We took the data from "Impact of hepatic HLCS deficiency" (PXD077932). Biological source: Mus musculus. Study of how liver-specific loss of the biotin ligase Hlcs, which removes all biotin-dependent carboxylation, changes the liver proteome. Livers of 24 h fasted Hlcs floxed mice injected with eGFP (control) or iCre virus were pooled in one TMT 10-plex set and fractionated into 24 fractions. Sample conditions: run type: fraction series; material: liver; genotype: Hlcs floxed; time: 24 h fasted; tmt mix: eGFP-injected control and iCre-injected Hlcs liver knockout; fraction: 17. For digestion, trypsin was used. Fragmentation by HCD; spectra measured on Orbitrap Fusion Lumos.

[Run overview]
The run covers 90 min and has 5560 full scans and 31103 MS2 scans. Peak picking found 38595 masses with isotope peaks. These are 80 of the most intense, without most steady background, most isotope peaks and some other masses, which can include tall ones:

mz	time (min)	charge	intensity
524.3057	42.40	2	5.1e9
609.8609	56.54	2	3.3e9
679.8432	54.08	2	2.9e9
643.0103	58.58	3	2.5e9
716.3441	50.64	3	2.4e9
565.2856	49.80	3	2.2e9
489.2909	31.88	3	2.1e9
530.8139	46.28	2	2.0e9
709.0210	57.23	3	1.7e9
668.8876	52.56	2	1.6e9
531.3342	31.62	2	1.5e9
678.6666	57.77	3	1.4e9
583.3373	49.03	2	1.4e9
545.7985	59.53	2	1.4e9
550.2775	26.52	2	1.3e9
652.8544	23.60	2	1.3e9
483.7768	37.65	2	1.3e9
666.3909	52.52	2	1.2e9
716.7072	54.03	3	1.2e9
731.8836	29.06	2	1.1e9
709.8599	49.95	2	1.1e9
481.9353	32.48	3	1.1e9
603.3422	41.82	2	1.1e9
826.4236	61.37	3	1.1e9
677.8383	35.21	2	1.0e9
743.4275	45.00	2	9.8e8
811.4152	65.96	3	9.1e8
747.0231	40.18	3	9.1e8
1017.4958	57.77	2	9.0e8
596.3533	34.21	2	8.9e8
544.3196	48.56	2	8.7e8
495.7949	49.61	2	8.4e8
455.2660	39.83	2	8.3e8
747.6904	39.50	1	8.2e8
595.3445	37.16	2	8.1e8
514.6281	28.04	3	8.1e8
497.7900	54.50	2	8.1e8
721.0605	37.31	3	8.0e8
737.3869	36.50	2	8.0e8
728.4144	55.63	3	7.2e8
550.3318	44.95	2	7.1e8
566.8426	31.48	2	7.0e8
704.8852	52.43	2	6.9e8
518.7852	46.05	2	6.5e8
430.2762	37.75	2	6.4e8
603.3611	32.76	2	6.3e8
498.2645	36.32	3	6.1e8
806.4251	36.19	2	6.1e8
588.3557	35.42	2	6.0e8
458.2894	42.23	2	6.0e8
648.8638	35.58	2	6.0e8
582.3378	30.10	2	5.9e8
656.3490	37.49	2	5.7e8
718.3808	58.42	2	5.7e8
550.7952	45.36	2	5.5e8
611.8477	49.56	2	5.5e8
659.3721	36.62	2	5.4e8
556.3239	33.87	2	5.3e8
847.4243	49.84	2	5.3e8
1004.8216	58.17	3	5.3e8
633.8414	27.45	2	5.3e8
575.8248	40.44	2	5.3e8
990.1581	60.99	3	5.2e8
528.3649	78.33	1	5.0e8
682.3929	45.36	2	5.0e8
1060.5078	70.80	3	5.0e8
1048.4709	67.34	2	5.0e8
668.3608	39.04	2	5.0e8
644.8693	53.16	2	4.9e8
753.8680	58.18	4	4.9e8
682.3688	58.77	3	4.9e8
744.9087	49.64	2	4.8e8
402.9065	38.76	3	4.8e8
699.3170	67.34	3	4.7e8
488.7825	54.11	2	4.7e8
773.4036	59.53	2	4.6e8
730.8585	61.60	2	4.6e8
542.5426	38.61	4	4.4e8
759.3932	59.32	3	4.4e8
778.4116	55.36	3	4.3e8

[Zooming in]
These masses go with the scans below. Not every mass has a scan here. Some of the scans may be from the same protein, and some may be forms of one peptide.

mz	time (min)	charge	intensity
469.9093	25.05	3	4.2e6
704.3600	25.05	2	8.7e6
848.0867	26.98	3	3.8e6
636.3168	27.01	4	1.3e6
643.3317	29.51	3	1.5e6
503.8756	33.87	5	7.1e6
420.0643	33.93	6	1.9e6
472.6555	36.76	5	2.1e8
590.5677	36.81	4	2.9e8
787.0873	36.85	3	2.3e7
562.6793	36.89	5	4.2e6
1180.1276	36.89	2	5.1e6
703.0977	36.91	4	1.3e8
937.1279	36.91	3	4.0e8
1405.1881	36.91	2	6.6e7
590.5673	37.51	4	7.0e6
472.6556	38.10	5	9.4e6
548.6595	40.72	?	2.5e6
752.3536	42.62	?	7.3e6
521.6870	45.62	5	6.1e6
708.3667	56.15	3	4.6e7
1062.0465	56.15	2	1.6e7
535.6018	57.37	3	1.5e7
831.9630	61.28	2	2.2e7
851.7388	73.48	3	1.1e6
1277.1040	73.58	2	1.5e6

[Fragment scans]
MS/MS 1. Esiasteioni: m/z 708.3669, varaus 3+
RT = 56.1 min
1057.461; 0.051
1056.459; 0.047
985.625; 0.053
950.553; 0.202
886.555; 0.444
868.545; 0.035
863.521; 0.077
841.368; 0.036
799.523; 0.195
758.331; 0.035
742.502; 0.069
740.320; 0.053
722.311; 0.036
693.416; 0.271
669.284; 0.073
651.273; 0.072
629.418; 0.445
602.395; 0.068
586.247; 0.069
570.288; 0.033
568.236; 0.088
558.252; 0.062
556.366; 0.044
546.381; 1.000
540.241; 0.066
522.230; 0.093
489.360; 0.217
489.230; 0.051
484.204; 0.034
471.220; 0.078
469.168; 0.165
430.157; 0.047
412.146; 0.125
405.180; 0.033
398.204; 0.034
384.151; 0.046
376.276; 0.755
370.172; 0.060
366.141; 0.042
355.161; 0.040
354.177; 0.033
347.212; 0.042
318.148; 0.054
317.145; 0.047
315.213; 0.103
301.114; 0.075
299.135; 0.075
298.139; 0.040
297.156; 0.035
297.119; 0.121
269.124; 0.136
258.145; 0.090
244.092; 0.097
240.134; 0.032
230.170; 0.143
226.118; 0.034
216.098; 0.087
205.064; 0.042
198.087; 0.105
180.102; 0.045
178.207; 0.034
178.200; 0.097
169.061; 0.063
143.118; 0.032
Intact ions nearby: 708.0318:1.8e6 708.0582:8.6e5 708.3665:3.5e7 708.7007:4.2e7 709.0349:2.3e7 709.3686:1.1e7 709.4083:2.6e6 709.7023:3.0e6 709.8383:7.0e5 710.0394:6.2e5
Putative IDs:
1. EGGADGVTATNTVSGLM(+15.99)GLK(+229.16) 99%
Fragment assignments: y1 at 376.276 | y2 at 489.360 | y3 at 546.381 | y4 at 693.416 | y4++ at 347.212 | y6 at 863.521 | y7 at 950.553 | b3 at 244.092 | b5 at 430.157 | b7 at 586.247 | b9 at 758.331 | y4-CH4SO at 629.418 | y4-CH4SO++ at 315.213 | y5-CH4SO at 742.502 | y6-CH4SO at 799.523 | y7-CH4SO at 886.555 | y8-CH4SO at 985.625 | b2-H2O at 169.061 | b4-H2O at 297.119 | b5-H2O at 412.146 | b6-H2O at 469.168 | b7-H2O at 568.236 | b8-H2O at 669.284 | b9-H2O at 740.320 | b10-H2O at 841.368 | b12-H2O at 1056.459 | a3 at 216.098 | a7 at 558.252 | int M(+15.99)G at 205.064 | int GVT-H2O at 240.134 | int GVT at 258.145 | int TNT-H2O at 299.135 | int GGAD at 301.114 | int TNT at 317.145 | int GLM(+15.99) at 318.148 | int SGLM(+15.99) at 405.180 | intact tag at 230.170 | b12-H2O iso1 at 1057.461

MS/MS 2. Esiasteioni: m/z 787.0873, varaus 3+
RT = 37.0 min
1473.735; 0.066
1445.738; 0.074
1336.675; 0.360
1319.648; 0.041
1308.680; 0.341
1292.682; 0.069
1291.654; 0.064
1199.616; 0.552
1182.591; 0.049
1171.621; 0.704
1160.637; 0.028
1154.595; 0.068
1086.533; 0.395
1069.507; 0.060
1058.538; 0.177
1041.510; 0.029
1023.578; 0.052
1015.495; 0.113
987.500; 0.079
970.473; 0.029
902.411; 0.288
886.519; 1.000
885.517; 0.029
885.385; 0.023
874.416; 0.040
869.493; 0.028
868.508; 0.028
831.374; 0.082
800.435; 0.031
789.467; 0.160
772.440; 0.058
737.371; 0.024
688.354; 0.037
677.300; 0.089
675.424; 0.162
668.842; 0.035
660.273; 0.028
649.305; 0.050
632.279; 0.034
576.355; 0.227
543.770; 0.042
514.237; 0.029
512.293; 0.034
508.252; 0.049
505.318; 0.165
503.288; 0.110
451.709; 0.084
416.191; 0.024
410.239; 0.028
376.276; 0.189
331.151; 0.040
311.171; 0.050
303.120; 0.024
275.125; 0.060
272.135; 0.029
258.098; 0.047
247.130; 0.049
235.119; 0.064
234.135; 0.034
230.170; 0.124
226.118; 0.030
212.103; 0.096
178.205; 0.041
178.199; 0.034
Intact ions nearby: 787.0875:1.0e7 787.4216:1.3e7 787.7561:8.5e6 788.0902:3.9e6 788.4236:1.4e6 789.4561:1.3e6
Putative IDs:
1. RDQNYPGAIAIHHPNVAEK(+229.16) 99%
Fragment assignments: y1 at 376.276 | y2 at 505.318 | y3 at 576.355 | y4 at 675.424 | y5 at 789.467 | y6 at 886.519 | y7 at 1023.578 | y7++ at 512.293 | y8 at 1160.637 | b2 at 272.135 | b4 at 514.237 | b5 at 677.300 | b7 at 831.374 | b7++ at 416.191 | b8 at 902.411 | b8++ at 451.709 | b9 at 1015.495 | b9++ at 508.252 | b10 at 1086.533 | b10++ at 543.770 | b11 at 1199.616 | b12 at 1336.675 | b12++ at 668.842 | b13 at 1473.735 | b13++ at 737.371 | y5-NH3 at 772.440 | y6-H2O at 868.508 | y6-NH3 at 869.493 | y7-H2O++ at 503.288 | b5-NH3 at 660.273 | b8-NH3 at 885.385 | b10-NH3 at 1069.507 | b11-NH3 at 1182.591 | b12-NH3 at 1319.648 | a5 at 649.305 | a8 at 874.416 | a9 at 987.500 | a10 at 1058.538 | a11 at 1171.621 | a12 at 1308.680 | a13 at 1445.738 | int PN at 212.103 | int PGA at 226.118 | int HP at 235.119 | int HH-CO at 247.130 | int HH at 275.125 | int PNV at 311.171 | int PGAIA at 410.239 | intact tag at 230.170

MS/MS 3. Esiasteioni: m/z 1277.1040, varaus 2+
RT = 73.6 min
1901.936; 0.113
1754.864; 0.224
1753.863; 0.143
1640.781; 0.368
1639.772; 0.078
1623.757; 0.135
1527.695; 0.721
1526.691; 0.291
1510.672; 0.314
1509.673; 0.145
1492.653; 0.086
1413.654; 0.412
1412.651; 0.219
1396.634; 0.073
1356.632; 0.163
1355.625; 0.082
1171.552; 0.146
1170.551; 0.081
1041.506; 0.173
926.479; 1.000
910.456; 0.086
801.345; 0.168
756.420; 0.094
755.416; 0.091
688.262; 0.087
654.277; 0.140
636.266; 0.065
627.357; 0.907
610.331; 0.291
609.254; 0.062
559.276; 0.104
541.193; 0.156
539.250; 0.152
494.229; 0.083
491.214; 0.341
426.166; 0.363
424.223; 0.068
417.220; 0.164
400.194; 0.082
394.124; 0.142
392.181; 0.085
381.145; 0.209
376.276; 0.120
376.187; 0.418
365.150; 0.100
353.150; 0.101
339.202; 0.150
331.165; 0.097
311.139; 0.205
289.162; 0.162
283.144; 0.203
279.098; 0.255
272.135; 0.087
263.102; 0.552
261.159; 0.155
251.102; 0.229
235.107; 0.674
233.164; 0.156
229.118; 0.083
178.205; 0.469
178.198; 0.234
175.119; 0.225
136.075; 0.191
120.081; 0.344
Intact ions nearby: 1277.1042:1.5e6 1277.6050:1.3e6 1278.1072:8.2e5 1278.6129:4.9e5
Putative IDs:
1. DFIDYFLINGGQEDGNQPLQNR 99%
Fragment assignments: y1 at 175.119 | y2 at 289.162 | y3 at 417.220 | y5 at 627.357 | y6 at 755.416 | y8 at 926.479 | y9 at 1041.506 | y10 at 1170.551 | y12 at 1355.625 | y13 at 1412.651 | y14 at 1526.691 | y15 at 1639.772 | b2 at 263.102 | b3 at 376.187 | b4 at 491.214 | b5 at 654.277 | b6 at 801.345 | y2-NH3 at 272.135 | y3-NH3 at 400.194 | y5-NH3 at 610.331 | y14-NH3 at 1509.673 | b5-H2O at 636.266 | a2 at 235.107 | int ID at 229.118 | int FI-CO at 233.164 | int DY-CO at 251.102 | int FI at 261.159 | int DY at 279.098 | int YF-CO at 283.144 | int YF at 311.139 | int QPL at 339.202 | int IDY at 392.181 | int YFL at 424.223 | int DYF at 426.166 | int FIDY at 539.250 | immonium F at 120.081 | immonium Y at 136.075

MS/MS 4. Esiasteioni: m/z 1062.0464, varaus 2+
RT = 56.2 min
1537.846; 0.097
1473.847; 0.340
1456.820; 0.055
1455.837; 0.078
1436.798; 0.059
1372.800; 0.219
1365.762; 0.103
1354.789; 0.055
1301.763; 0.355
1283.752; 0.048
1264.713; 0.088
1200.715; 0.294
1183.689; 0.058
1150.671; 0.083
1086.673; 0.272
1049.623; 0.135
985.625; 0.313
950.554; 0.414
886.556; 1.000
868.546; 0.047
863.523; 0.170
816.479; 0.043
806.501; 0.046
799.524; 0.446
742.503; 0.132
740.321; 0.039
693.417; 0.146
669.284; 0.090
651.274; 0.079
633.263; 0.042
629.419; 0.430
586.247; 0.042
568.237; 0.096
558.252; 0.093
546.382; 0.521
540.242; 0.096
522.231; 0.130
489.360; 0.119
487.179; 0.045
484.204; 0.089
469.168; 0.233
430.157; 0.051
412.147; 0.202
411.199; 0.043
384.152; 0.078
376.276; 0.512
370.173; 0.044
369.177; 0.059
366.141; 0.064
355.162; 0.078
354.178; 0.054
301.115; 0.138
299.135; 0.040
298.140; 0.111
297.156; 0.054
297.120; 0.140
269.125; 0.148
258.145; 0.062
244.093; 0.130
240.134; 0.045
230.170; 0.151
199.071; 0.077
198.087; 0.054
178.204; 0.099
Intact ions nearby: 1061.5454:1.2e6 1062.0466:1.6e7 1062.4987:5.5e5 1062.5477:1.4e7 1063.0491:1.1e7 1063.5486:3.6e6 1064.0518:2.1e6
The same neutral mass as scan 1, at another charge and at about the same time. Recurring here: scan 1's b5, b7, y1, y2, y3, y4, y6 and y7.
Putative IDs:
1. EGGADGVTATNTVSGLM(+15.99)GLK(+229.16) 99%
Fragment assignments: y1 at 376.276 | y2 at 489.360 | y3 at 546.382 | y4 at 693.417 | y5 at 806.501 | y6 at 863.523 | y7 at 950.554 | y8 at 1049.623 | y9 at 1150.671 | y10 at 1264.713 | y11 at 1365.762 | y12 at 1436.798 | y13 at 1537.846 | b3 at 244.093 | b5 at 430.157 | b6 at 487.179 | b7 at 586.247 | y4-CH4SO at 629.419 | y5-CH4SO at 742.503 | y6-CH4SO at 799.524 | y7-CH4SO at 886.556 | y8-CH4SO at 985.625 | y9-CH4SO at 1086.673 | y10-CH4SO at 1200.715 | y11-CH4SO at 1301.763 | y12-CH4SO at 1372.800 | y13-CH4SO at 1473.847 | b4-H2O at 297.120 | b5-H2O at 412.147 | b6-H2O at 469.168 | b7-H2O at 568.237 | b8-H2O at 669.284 | b9-H2O at 740.321 | a7 at 558.252 | int GVT-H2O at 240.134 | int GVT at 258.145 | int GGAD at 301.115 | intact tag at 230.170

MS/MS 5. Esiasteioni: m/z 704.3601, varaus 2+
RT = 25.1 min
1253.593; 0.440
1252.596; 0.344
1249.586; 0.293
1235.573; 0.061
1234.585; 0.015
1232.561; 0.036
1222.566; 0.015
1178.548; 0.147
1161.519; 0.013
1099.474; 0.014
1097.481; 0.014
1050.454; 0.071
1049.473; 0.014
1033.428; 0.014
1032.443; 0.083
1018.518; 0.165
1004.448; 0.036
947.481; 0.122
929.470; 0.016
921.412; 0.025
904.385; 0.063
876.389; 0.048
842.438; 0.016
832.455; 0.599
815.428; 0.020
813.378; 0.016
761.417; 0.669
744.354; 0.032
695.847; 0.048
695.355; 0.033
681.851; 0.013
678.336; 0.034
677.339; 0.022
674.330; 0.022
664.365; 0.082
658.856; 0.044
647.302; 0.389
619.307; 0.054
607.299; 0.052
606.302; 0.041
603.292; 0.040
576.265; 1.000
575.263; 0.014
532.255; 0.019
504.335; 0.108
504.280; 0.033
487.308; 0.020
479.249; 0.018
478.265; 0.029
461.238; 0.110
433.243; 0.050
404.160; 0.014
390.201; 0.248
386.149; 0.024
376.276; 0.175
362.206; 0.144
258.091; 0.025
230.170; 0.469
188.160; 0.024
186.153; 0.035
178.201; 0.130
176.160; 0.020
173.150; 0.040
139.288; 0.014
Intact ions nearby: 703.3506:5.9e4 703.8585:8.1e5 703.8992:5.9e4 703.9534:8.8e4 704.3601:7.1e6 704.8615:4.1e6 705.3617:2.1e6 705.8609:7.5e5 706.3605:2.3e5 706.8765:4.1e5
Putative IDs:
1. (+229.16)-C(+57.02)ADAPC(+57.02)QK(+229.16) 99%
Fragment assignments: y1 at 376.276 | y2 at 504.335 | y3 at 664.365 | y4 at 761.417 | y5 at 832.455 | y6 at 947.481 | y7 at 1018.518 | b1 at 390.201 | b2 at 461.238 | b3 at 576.265 | b4 at 647.302 | b5 at 744.354 | b6 at 904.385 | b7 at 1032.443 | y2-NH3 at 487.308 | y5-NH3 at 815.428 | y6-H2O at 929.470 | a1 at 362.206 | a2 at 433.243 | a4 at 619.307 | a6 at 876.389 | a7 at 1004.448 | parent-H2O++ at 695.355 | parent-NH3++ at 695.847 | int PC(+57.02) at 258.091 | int PC(+57.02)Q at 386.149 | intact tag at 230.170

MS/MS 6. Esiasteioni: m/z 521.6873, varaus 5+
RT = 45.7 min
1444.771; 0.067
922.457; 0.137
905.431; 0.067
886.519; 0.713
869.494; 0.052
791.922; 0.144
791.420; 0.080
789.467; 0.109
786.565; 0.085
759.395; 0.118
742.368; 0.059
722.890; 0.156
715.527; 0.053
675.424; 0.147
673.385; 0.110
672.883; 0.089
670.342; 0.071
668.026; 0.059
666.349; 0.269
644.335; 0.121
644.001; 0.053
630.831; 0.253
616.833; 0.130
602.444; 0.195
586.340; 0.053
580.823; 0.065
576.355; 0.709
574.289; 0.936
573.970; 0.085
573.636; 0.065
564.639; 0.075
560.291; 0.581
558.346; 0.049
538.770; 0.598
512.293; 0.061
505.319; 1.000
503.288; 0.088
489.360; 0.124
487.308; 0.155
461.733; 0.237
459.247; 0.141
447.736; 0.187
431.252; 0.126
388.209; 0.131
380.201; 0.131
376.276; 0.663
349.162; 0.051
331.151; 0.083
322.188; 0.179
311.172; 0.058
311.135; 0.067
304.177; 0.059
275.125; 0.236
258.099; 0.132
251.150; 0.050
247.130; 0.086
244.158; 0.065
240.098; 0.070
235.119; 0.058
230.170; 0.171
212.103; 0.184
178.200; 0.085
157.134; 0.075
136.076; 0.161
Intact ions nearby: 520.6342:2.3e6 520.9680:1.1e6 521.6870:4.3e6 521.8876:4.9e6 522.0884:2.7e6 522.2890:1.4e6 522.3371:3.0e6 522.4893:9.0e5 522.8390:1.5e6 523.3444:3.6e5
Putative IDs: no confident match

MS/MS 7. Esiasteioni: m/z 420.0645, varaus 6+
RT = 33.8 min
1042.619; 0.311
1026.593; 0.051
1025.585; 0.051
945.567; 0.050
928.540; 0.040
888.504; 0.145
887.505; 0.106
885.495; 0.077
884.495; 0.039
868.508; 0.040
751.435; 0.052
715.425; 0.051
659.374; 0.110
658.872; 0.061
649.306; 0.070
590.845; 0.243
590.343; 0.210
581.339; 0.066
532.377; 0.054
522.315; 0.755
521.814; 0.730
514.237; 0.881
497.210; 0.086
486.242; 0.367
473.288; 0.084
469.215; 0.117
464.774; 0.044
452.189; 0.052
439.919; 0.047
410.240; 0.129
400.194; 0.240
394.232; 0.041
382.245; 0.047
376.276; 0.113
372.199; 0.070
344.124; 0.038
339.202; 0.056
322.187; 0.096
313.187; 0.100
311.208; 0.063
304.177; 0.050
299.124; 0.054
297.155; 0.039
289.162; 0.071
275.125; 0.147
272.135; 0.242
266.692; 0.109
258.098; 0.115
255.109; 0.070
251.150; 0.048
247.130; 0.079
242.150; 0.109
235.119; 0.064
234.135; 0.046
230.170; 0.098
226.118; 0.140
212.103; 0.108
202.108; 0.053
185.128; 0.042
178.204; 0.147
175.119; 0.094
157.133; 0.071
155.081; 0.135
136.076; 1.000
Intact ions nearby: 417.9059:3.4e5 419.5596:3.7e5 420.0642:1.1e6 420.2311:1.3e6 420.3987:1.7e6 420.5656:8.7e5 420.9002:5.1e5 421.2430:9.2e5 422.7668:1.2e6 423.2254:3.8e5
Against scan 2, this peptide measures about 156.10 Da heavier. Shared peaks include that scan's b2 and b4. Shifted by that mass, divided by the ion's charge: scan 2's y1 to 532.377 (y2 here), y5 to 945.567 (y6 here), y6 to 1042.619 (y7 here), y7++ to 590.343 (y8++ here).
Putative IDs:
1. RDQNYPGAIAIHHPNVAEK(+229.16)R 99%
Fragment assignments: y1 at 175.119 | y2 at 532.377 | y2++ at 266.692 | y6 at 945.567 | y6++ at 473.288 | y7 at 1042.619 | y7++ at 521.814 | y8++ at 590.343 | y9++ at 658.872 | y14+++ at 581.339 | b2 at 272.135 | b3 at 400.194 | b4 at 514.237 | y6-NH3 at 928.540 | y6-NH3++ at 464.774 | y7-NH3 at 1025.585 | b2-NH3 at 255.109 | b4-NH3 at 497.210 | a3 at 372.199 | a4 at 486.242 | int PG at 155.081 | int AI-CO at 157.133 | int AI at 185.128 | int PN at 212.103 | int PGA at 226.118 | int HP at 235.119 | int GAI at 242.150 | int HH-CO at 247.130 | int IH at 251.150 | int HH at 275.125 | int GAIA at 313.187 | int AIH at 322.187 | int PGAI at 339.202 | int PGAIA at 410.240 | int PNVAEK(+229.16) at 868.508 | immonium Y at 136.076 | intact tag at 230.170 | y7++ iso1 at 522.315 | y8++ iso1 at 590.845 | y7-NH3 iso1 at 1026.593

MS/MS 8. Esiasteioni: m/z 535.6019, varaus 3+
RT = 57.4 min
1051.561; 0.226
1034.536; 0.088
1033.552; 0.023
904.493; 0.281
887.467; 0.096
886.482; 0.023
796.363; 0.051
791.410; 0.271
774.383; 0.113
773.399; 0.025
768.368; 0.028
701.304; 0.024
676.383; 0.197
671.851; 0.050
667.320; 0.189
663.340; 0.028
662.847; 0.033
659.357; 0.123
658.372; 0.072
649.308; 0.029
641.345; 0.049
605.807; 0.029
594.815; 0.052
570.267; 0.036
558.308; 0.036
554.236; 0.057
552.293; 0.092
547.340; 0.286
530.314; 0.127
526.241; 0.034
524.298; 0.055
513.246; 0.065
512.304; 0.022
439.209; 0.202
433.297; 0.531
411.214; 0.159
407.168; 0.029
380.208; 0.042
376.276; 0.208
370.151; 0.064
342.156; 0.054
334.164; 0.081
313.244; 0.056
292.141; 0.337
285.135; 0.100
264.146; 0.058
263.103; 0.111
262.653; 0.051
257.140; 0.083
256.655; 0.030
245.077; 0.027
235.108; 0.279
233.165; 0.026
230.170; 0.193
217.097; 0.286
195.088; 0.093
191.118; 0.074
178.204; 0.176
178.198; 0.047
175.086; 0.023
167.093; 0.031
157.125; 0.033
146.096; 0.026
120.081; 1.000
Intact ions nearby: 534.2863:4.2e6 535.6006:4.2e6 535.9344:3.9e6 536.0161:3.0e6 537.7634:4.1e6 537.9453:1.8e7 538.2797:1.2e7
Putative IDs:
1. FDPGHFLDENGK(+229.16) 99%
Fragment assignments: y1 at 376.276 | y2 at 433.297 | y3 at 547.340 | y4 at 676.383 | y5 at 791.410 | y6 at 904.493 | y7 at 1051.561 | y8++ at 594.815 | y10++ at 671.851 | b2 at 263.103 | b5 at 554.236 | b6 at 701.304 | y3-NH3 at 530.314 | y4-H2O at 658.372 | y4-NH3 at 659.357 | y5-H2O at 773.399 | y5-NH3 at 774.383 | y6-H2O at 886.482 | y6-NH3 at 887.467 | y7-H2O at 1033.552 | y7-NH3 at 1034.536 | y10-H2O++ at 662.847 | y10-NH3++ at 663.340 | a2 at 235.108 | a5 at 526.241 | int GH-CO at 167.093 | int GH at 195.088 | int DE at 245.077 | int HF-CO at 257.140 | int HF at 285.135 | int PGH at 292.141 | int GHF at 342.156 | int DPGH at 407.168 | int PGHF at 439.209 | int HFLD at 513.246 | int PGHFL at 552.293 | int PGHFLD at 667.320 | immonium F at 120.081 | intact tag at 230.170

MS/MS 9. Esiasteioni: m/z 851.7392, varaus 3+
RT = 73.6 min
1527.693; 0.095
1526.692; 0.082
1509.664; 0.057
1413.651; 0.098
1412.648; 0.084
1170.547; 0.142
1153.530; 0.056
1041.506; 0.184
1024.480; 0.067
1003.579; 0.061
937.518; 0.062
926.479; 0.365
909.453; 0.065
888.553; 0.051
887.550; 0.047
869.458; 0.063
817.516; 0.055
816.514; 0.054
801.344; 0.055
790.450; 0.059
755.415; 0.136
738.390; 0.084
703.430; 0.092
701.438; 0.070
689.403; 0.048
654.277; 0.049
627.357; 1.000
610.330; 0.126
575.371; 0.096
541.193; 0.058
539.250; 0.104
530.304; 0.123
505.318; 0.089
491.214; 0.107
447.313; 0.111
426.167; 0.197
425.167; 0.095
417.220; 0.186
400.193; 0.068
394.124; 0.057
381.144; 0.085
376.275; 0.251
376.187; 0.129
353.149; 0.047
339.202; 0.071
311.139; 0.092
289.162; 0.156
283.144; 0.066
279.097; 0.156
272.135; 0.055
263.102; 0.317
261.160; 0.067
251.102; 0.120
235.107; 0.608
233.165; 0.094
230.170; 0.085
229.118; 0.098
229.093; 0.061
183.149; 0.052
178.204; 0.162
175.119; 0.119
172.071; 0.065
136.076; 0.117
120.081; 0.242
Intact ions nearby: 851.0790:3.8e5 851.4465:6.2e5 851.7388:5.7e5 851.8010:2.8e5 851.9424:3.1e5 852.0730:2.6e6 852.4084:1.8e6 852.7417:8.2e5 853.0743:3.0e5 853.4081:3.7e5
The same neutral mass as scan 3, at another charge and at about the same time. Recurring here: that scan's y3, y5, y6, y8, y9, y10, y13 and y14.
Putative IDs:
1. DFIDYFLINGGQEDGNQPLQNR 99%
Fragment assignments: y1 at 175.119 | y2 at 289.162 | y3 at 417.220 | y4 at 530.304 | y5 at 627.357 | y6 at 755.415 | y7 at 869.458 | y8 at 926.479 | y9 at 1041.506 | y10 at 1170.547 | y13 at 1412.648 | y14 at 1526.692 | b2 at 263.102 | b3 at 376.187 | b4 at 491.214 | b5 at 654.277 | b6 at 801.344 | y2-NH3 at 272.135 | y3-NH3 at 400.193 | y5-NH3 at 610.330 | y6-NH3 at 738.390 | y8-NH3 at 909.453 | y9-NH3 at 1024.480 | y10-NH3 at 1153.530 | y14-NH3 at 1509.664 | a2 at 235.107 | int NG at 172.071 | int NGG at 229.093 | int ID at 229.118 | int FI-CO at 233.165 | int DY-CO at 251.102 | int FI at 261.160 | int DY at 279.097 | int YF-CO at 283.144 | int YF at 311.139 | int QPL at 339.202 | int DYF at 426.167 | int FIDY at 539.250 | immonium F at 120.081 | immonium Y at 136.076 | y13 iso1 at 1413.651 | y14 iso1 at 1527.693

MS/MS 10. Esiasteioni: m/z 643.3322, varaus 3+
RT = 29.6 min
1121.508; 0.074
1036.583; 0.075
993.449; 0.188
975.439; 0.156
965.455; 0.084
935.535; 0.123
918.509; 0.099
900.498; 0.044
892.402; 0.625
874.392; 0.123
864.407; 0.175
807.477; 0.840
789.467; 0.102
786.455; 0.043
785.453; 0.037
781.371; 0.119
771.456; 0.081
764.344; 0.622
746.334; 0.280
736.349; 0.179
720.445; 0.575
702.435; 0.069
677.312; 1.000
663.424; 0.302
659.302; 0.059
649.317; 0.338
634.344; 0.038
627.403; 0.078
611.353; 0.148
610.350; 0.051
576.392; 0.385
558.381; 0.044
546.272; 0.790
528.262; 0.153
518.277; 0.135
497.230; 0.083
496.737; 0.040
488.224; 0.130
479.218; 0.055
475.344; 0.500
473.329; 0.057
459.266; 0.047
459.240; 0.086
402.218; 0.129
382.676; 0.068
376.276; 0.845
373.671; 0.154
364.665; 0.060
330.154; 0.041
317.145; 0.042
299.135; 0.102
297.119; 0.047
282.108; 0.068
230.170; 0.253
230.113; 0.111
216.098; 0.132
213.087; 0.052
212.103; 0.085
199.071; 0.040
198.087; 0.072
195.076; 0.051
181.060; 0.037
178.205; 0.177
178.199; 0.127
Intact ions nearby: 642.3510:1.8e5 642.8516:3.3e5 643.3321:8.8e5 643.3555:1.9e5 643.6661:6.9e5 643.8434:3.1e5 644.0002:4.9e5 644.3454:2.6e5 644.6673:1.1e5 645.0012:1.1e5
Putative IDs:
1. (+229.16)-GDGSMSQTQSGSTVK(+229.16) 99%
Fragment assignments: y1 at 376.276 | y2 at 475.344 | y3 at 576.392 | y4 at 663.424 | y5 at 720.445 | y6 at 807.477 | y7 at 935.535 | y8 at 1036.583 | b2 at 402.218 | b3 at 459.240 | b4 at 546.272 | b5 at 677.312 | b6 at 764.344 | b7 at 892.402 | b8 at 993.449 | b9 at 1121.508 | y3-H2O at 558.381 | y5-H2O at 702.435 | y6-H2O at 789.467 | y7-NH3 at 918.509 | y7-H2O++ at 459.266 | b4-H2O at 528.262 | b5-H2O at 659.302 | b6-H2O at 746.334 | b7-H2O at 874.392 | b8-H2O at 975.439 | a4 at 518.277 | a5 at 649.317 | a6 at 736.349 | a7 at 864.407 | a8 at 965.455 | int SQ-H2O at 198.087 | int QT-H2O at 212.103 | int SQ at 216.098 | int QT at 230.113 | int SQT-H2O at 299.135 | int SQT at 317.145 | intact tag at 230.170

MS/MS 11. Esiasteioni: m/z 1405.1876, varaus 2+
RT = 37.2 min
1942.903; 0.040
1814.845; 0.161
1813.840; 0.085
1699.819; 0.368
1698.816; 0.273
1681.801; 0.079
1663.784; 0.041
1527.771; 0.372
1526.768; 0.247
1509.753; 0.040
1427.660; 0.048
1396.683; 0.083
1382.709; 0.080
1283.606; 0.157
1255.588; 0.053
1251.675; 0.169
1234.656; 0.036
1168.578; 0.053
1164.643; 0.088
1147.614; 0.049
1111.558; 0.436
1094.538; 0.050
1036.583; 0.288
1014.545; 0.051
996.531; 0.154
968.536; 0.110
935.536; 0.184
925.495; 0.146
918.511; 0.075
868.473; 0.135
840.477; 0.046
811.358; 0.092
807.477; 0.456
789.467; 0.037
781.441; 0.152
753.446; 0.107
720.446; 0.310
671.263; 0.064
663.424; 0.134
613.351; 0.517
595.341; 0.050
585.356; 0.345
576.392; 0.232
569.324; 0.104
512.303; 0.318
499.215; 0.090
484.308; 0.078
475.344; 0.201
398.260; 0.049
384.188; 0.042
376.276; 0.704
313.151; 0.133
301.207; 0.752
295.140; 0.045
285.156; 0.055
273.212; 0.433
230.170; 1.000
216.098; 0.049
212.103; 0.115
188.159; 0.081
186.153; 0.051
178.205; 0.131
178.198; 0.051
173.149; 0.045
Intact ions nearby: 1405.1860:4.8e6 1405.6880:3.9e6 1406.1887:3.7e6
Compared with scan 10, this peptide measures about 881.39 Da heavier. The peaks in common include that scan's y1, y2, y3, y4, y5, y6, y7 and y8. Shifted by that mass: that scan's b2 to 1283.606 (b12 here), b4 to 1427.660 (b14 here).
Putative IDs:
1. (+229.16)-APNTPASGAN(+0.98)GDGSMSQTQSGSTVK(+229.16) 99%
Fragment assignments: y1 at 376.276 | y2 at 475.344 | y3 at 576.392 | y4 at 663.424 | y5 at 720.446 | y6 at 807.477 | y7 at 935.536 | y8 at 1036.583 | y9 at 1164.643 | y10 at 1251.675 | y11 at 1382.709 | y13 at 1526.768 | y15 at 1698.816 | y16 at 1813.840 | b1 at 301.207 | b2 at 398.260 | b3 at 512.303 | b4 at 613.351 | b6 at 781.441 | b7 at 868.473 | b8 at 925.495 | b9 at 996.531 | b10 at 1111.558 | b11 at 1168.578 | b12 at 1283.606 | b14 at 1427.660 | y6-H2O at 789.467 | y7-NH3 at 918.511 | y9-NH3 at 1147.614 | y10-NH3 at 1234.656 | y13-NH3 at 1509.753 | y15-NH3 at 1681.801 | b4-H2O at 595.341 | b10-NH3 at 1094.538 | a1 at 273.212 | a3 at 484.308 | a4 at 585.356 | a6 at 753.446 | a7 at 840.477 | a9 at 968.536 | parent-NH3++ at 1396.683 | int PN at 212.103 | int NT at 216.098 | int PNT-H2O at 295.140 | int PNT at 313.151 | int NTPA at 384.188 | int PASGAN(+0.98) at 499.215 | intact tag at 230.170 | y13 iso1 at 1527.771 | y15 iso1 at 1699.819 | y16 iso1 at 1814.845

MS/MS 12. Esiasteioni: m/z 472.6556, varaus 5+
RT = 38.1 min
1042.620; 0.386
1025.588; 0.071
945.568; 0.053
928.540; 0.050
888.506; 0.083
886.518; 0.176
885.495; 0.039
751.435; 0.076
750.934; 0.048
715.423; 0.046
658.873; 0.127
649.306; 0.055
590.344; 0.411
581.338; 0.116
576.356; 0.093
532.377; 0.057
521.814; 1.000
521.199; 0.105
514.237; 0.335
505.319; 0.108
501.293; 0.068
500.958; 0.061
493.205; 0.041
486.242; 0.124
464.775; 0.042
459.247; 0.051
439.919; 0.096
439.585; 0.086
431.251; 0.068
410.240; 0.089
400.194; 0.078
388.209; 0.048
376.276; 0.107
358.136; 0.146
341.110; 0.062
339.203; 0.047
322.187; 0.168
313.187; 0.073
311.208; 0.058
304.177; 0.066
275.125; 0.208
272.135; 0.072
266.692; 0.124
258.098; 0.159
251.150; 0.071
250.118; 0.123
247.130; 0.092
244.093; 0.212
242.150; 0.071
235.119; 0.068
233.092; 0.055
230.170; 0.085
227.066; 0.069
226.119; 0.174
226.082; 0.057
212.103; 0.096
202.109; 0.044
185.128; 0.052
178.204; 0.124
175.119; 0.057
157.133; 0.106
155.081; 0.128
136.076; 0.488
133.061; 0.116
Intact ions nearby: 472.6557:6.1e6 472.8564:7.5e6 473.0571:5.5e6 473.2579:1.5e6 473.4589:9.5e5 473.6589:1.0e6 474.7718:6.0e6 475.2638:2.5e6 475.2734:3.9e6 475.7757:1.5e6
Against scan 7, this peptide measures about 156.10 Da lighter. Recurring here: scan 7's y2, y2++, y6, y7, y7++, y8++, y9++ and y14+++. Shifted by that mass: scan 7's b3 to 244.093 (b2 here), b4 to 358.136 (b3 here).
Putative IDs:
1. DQNYPGAIAIHHPNVAEK(+229.16)R 99%
Fragment assignments: y1 at 175.119 | y2 at 532.377 | y2++ at 266.692 | y6 at 945.568 | y7 at 1042.620 | y7++ at 521.814 | y8++ at 590.344 | y9++ at 658.873 | y9+++ at 439.585 | y11++ at 750.934 | y11+++ at 500.958 | y14+++ at 581.338 | b2 at 244.093 | b3 at 358.136 | b4 at 521.199 | y6-NH3 at 928.540 | y6-NH3++ at 464.775 | y7-NH3 at 1025.588 | b2-H2O at 226.082 | b2-NH3 at 227.066 | b3-NH3 at 341.110 | a4 at 493.205 | int PG at 155.081 | int AI-CO at 157.133 | int AI at 185.128 | int PN at 212.103 | int PGA at 226.119 | int HP at 235.119 | int GAI at 242.150 | int HH-CO at 247.130 | int IH at 251.150 | int HH at 275.125 | int GAIA at 313.187 | int AIH at 322.187 | int PGAI at 339.203 | int IHH at 388.209 | int PGAIA at 410.240 | int AIHH at 459.247 | immonium Y at 136.076 | intact tag at 230.170 | y9+++ iso1 at 439.919 | y11+++ iso1 at 501.293 | y11++ iso1 at 751.435

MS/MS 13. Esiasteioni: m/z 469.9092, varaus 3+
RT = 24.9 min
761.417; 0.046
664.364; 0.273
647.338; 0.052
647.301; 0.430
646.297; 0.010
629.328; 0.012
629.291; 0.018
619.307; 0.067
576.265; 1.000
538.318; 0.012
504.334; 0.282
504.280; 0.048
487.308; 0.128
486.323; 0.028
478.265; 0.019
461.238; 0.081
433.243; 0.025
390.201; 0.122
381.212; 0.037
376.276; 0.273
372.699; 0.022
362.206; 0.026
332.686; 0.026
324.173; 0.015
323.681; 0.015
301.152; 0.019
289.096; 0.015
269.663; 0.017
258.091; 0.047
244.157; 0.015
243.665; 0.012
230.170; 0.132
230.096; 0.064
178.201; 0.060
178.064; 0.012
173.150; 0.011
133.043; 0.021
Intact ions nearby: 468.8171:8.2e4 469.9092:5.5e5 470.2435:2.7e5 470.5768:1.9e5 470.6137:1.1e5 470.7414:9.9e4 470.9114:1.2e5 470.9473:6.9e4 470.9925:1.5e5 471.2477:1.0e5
The same neutral mass as scan 5, at another charge and at about the same time. The peaks in common include that scan's b1, b2, b3, b4, y1, y2, y3 and y4.
Putative IDs:
1. (+229.16)-C(+57.02)ADAPC(+57.02)QK(+229.16) 99%
Fragment assignments: y1 at 376.276 | y2 at 504.334 | y3 at 664.364 | y3++ at 332.686 | y4 at 761.417 | y4++ at 381.212 | b1 at 390.201 | b2 at 461.238 | b3 at 576.265 | b4 at 647.301 | y2-H2O at 486.323 | y2-NH3 at 487.308 | y2-NH3++ at 244.157 | y3-NH3 at 647.338 | y3-NH3++ at 324.173 | y4-NH3++ at 372.699 | b4-H2O at 629.291 | a1 at 362.206 | a2 at 433.243 | a4 at 619.307 | int PC(+57.02)-CO at 230.096 | int PC(+57.02) at 258.091 | int C(+57.02)Q at 289.096 | immonium C(cam) at 133.043 | intact tag at 230.170

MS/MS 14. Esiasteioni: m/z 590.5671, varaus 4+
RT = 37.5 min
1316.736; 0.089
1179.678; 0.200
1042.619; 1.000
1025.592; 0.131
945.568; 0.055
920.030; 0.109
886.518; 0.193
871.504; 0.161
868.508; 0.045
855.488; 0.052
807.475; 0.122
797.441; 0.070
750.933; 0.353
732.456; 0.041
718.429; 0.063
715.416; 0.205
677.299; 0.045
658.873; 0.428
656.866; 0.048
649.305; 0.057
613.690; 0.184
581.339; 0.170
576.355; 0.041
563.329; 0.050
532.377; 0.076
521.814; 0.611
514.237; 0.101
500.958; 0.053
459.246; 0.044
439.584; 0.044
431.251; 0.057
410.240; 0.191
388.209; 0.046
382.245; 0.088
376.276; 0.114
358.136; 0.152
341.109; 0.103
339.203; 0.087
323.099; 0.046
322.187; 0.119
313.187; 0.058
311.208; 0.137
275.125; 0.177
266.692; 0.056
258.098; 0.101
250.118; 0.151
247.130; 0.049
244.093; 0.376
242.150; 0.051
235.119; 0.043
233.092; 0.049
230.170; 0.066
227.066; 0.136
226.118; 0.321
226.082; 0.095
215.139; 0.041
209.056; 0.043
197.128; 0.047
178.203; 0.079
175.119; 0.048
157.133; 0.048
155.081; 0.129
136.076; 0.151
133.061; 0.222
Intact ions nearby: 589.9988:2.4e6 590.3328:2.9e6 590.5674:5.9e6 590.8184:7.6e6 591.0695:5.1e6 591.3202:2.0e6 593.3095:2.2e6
The same neutral mass as scan 12, in a different charge state. The peaks in common include scan 12's y6, y7, y7++, y9++, y9+++, y11++, y11+++ and y14+++.
Putative IDs:
1. DQNYPGAIAIHHPNVAEK(+229.16)R 99%
Fragment assignments: y1 at 175.119 | y2 at 532.377 | y2++ at 266.692 | y4 at 732.456 | y6 at 945.568 | y7 at 1042.619 | y7++ at 521.814 | y8 at 1179.678 | y9 at 1316.736 | y9++ at 658.873 | y9+++ at 439.584 | y10++ at 715.416 | y11++ at 750.933 | y11+++ at 500.958 | y12++ at 807.475 | y14++ at 871.504 | y14+++ at 581.339 | y15++ at 920.030 | y15+++ at 613.690 | b2 at 244.093 | b3 at 358.136 | y7-NH3 at 1025.592 | b2-H2O at 226.082 | b2-NH3 at 227.066 | b3-NH3 at 341.109 | int PG at 155.081 | int PGA at 226.118 | int HP at 235.119 | int GAI at 242.150 | int HH-CO at 247.130 | int HH at 275.125 | int GAIA at 313.187 | int AIH at 322.187 | int PGAI at 339.203 | int IHH at 388.209 | int PGAIA at 410.240 | int AIHH at 459.246 | int PNVAEK(+229.16) at 868.508 | immonium Y at 136.076 | intact tag at 230.170

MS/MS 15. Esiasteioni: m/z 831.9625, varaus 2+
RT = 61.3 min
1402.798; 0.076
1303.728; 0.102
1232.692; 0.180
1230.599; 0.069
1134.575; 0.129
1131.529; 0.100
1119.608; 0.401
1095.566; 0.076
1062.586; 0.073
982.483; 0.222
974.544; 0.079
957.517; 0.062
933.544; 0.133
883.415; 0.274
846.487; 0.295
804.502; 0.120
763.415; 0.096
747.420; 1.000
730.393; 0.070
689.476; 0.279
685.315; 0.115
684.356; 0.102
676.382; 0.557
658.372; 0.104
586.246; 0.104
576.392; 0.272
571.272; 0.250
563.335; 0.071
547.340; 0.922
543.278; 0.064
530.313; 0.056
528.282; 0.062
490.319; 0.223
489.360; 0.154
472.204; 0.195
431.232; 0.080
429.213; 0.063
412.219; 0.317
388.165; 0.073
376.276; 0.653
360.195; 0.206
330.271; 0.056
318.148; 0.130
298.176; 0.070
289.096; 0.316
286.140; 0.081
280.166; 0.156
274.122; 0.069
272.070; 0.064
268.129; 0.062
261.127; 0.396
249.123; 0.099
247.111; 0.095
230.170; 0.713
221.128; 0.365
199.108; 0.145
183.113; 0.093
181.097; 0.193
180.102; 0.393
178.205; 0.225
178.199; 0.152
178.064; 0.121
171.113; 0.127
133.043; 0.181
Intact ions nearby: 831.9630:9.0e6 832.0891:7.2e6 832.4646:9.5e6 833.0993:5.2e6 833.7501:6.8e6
Putative IDs:
1. IM(+15.99)VALGEEDLSIK(+229.16) 99%
Fragment assignments: y1 at 376.276 | y2 at 489.360 | y3 at 576.392 | y4 at 689.476 | y5 at 804.502 | y6 at 933.544 | y7 at 1062.586 | y8 at 1119.608 | y9 at 1232.692 | y10 at 1303.728 | y11 at 1402.798 | b2 at 261.127 | b3 at 360.195 | b4 at 431.232 | int M(+15.99)VA at 318.148 | intact tag at 230.170

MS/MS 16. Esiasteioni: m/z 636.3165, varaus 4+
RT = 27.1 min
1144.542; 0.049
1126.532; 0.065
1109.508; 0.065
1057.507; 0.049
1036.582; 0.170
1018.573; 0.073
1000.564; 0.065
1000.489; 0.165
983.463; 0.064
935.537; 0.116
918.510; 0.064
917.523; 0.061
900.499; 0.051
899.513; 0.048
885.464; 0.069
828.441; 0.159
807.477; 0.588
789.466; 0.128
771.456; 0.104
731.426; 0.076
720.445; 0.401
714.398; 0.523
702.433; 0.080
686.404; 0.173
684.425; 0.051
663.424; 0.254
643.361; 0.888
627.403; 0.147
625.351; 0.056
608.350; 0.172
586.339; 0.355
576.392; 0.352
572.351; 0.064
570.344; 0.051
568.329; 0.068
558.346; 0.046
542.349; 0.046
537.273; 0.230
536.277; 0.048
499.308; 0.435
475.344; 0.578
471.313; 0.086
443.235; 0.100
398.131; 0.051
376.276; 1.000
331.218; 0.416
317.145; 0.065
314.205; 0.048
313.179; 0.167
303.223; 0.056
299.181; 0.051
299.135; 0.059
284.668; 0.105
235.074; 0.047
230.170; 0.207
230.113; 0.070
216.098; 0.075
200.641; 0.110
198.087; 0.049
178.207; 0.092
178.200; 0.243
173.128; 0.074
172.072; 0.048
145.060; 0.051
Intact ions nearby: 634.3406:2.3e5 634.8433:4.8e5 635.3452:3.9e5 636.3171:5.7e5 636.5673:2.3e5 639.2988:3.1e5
Compared with scan 10, this peptide measures about 614.26 Da heavier. Recurring here: scan 10's y1, y2, y3, y4, y5, y6, y7 and y8.
Putative IDs:
1. (+229.16)-TPASGANGDGSM(+15.99)SQTQSGSTVK(+229.16) 99%
Fragment assignments: y1 at 376.276 | y2 at 475.344 | y3 at 576.392 | y4 at 663.424 | y5 at 720.445 | y6 at 807.477 | y7 at 935.537 | y8 at 1036.582 | b1 at 331.218 | b3 at 499.308 | b4 at 586.339 | b5 at 643.361 | b6 at 714.398 | b7 at 828.441 | b8 at 885.464 | b9 at 1000.489 | b10 at 1057.507 | b11 at 1144.542 | y5-H2O at 702.433 | y6-H2O at 789.466 | y7-H2O at 917.523 | y7-NH3 at 918.510 | y8-H2O at 1018.573 | b4-H2O at 568.329 | b5-H2O at 625.351 | b9-NH3 at 983.463 | b11-H2O at 1126.532 | a1 at 303.223 | a3 at 471.313 | a4 at 558.346 | a6 at 686.404 | int SG at 145.060 | int NG at 172.072 | int SQ-H2O at 198.087 | int SQ at 216.098 | int QT at 230.113 | int SM(+15.99) at 235.074 | int SQT-H2O at 299.135 | int SQT at 317.145 | intact tag at 230.170

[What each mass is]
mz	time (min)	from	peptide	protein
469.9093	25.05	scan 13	(+229.16)-C(+57.02)ADAPC(+57.02)QK(+229.16)	Dpyd
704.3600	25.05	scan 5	(+229.16)-C(+57.02)ADAPC(+57.02)QK(+229.16)	Dpyd
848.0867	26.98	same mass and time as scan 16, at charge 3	(+229.16)-TPASGANGDGSM(+15.99)SQTQSGSTVK(+229.16)	Protease 1 (P15636) of Achromobacter lyticus, a contaminant
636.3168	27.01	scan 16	(+229.16)-TPASGANGDGSM(+15.99)SQTQSGSTVK(+229.16)	Protease 1 (P15636) of Achromobacter lyticus, a contaminant
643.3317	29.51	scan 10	(+229.16)-GDGSMSQTQSGSTVK(+229.16)	Protease 1 (P15636) of Achromobacter lyticus, a contaminant
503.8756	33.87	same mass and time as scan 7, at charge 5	RDQNYPGAIAIHHPNVAEK(+229.16)R	Protease 1 (P15636) of Achromobacter lyticus, a contaminant
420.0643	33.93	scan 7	RDQNYPGAIAIHHPNVAEK(+229.16)R	Protease 1 (P15636) of Achromobacter lyticus, a contaminant
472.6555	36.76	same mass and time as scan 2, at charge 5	RDQNYPGAIAIHHPNVAEK(+229.16)	Protease 1 (P15636) of Achromobacter lyticus, a contaminant
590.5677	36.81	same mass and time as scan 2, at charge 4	RDQNYPGAIAIHHPNVAEK(+229.16)	Protease 1 (P15636) of Achromobacter lyticus, a contaminant
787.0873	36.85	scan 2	RDQNYPGAIAIHHPNVAEK(+229.16)	Protease 1 (P15636) of Achromobacter lyticus, a contaminant
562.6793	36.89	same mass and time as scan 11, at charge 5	(+229.16)-APNTPASGAN(+0.98)GDGSMSQTQSGSTVK(+229.16)	Protease 1 (P15636) of Achromobacter lyticus, a contaminant
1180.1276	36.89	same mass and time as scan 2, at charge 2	RDQNYPGAIAIHHPNVAEK(+229.16)	Protease 1 (P15636) of Achromobacter lyticus, a contaminant
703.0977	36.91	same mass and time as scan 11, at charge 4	(+229.16)-APNTPASGAN(+0.98)GDGSMSQTQSGSTVK(+229.16)	Protease 1 (P15636) of Achromobacter lyticus, a contaminant
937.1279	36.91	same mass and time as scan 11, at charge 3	(+229.16)-APNTPASGAN(+0.98)GDGSMSQTQSGSTVK(+229.16)	Protease 1 (P15636) of Achromobacter lyticus, a contaminant
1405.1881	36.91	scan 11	(+229.16)-APNTPASGAN(+0.98)GDGSMSQTQSGSTVK(+229.16)	Protease 1 (P15636) of Achromobacter lyticus, a contaminant
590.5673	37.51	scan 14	DQNYPGAIAIHHPNVAEK(+229.16)R	Protease 1 (P15636) of Achromobacter lyticus, a contaminant
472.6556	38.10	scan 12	DQNYPGAIAIHHPNVAEK(+229.16)R	Protease 1 (P15636) of Achromobacter lyticus, a contaminant
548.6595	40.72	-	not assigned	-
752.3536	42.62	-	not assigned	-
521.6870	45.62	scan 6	not assigned	-
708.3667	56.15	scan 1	EGGADGVTATNTVSGLM(+15.99)GLK(+229.16)	Dpyd
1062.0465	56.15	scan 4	EGGADGVTATNTVSGLM(+15.99)GLK(+229.16)	Dpyd
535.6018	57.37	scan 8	FDPGHFLDENGK(+229.16)	Cyp2c37 (or a close relative)
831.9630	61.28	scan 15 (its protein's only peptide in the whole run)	IM(+15.99)VALGEEDLSIK(+229.16)	Pdk2 (rests on one peptide)
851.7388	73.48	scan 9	DFIDYFLINGGQEDGNQPLQNR	Cyp2c37
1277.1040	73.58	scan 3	DFIDYFLINGGQEDGNQPLQNR	Cyp2c37

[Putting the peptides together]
- Scans 1, 4, 5 and 13: 2 peptides of Dihydropyrimidine dehydrogenase [NADP(+)] (Dpyd, Q8CHR6). These scans cover residues 82-89 and 726-745 of its 1025 residues.
- Scans 2, 7, 10, 11, 12, 14 and 16: 6 peptides of Protease 1 (P15636, Achromobacter lyticus), a common contaminant. These scans cover residues 287-311 and 342-361 of its 653 residues.
- Scans 3, 8 and 9: 2 peptides of Cytochrome P450 2C37 (Cyp2c37, P56654). These scans cover residues 262-283 and 407-418 of its 490 residues. 1 of the peptides could also come from a close relative.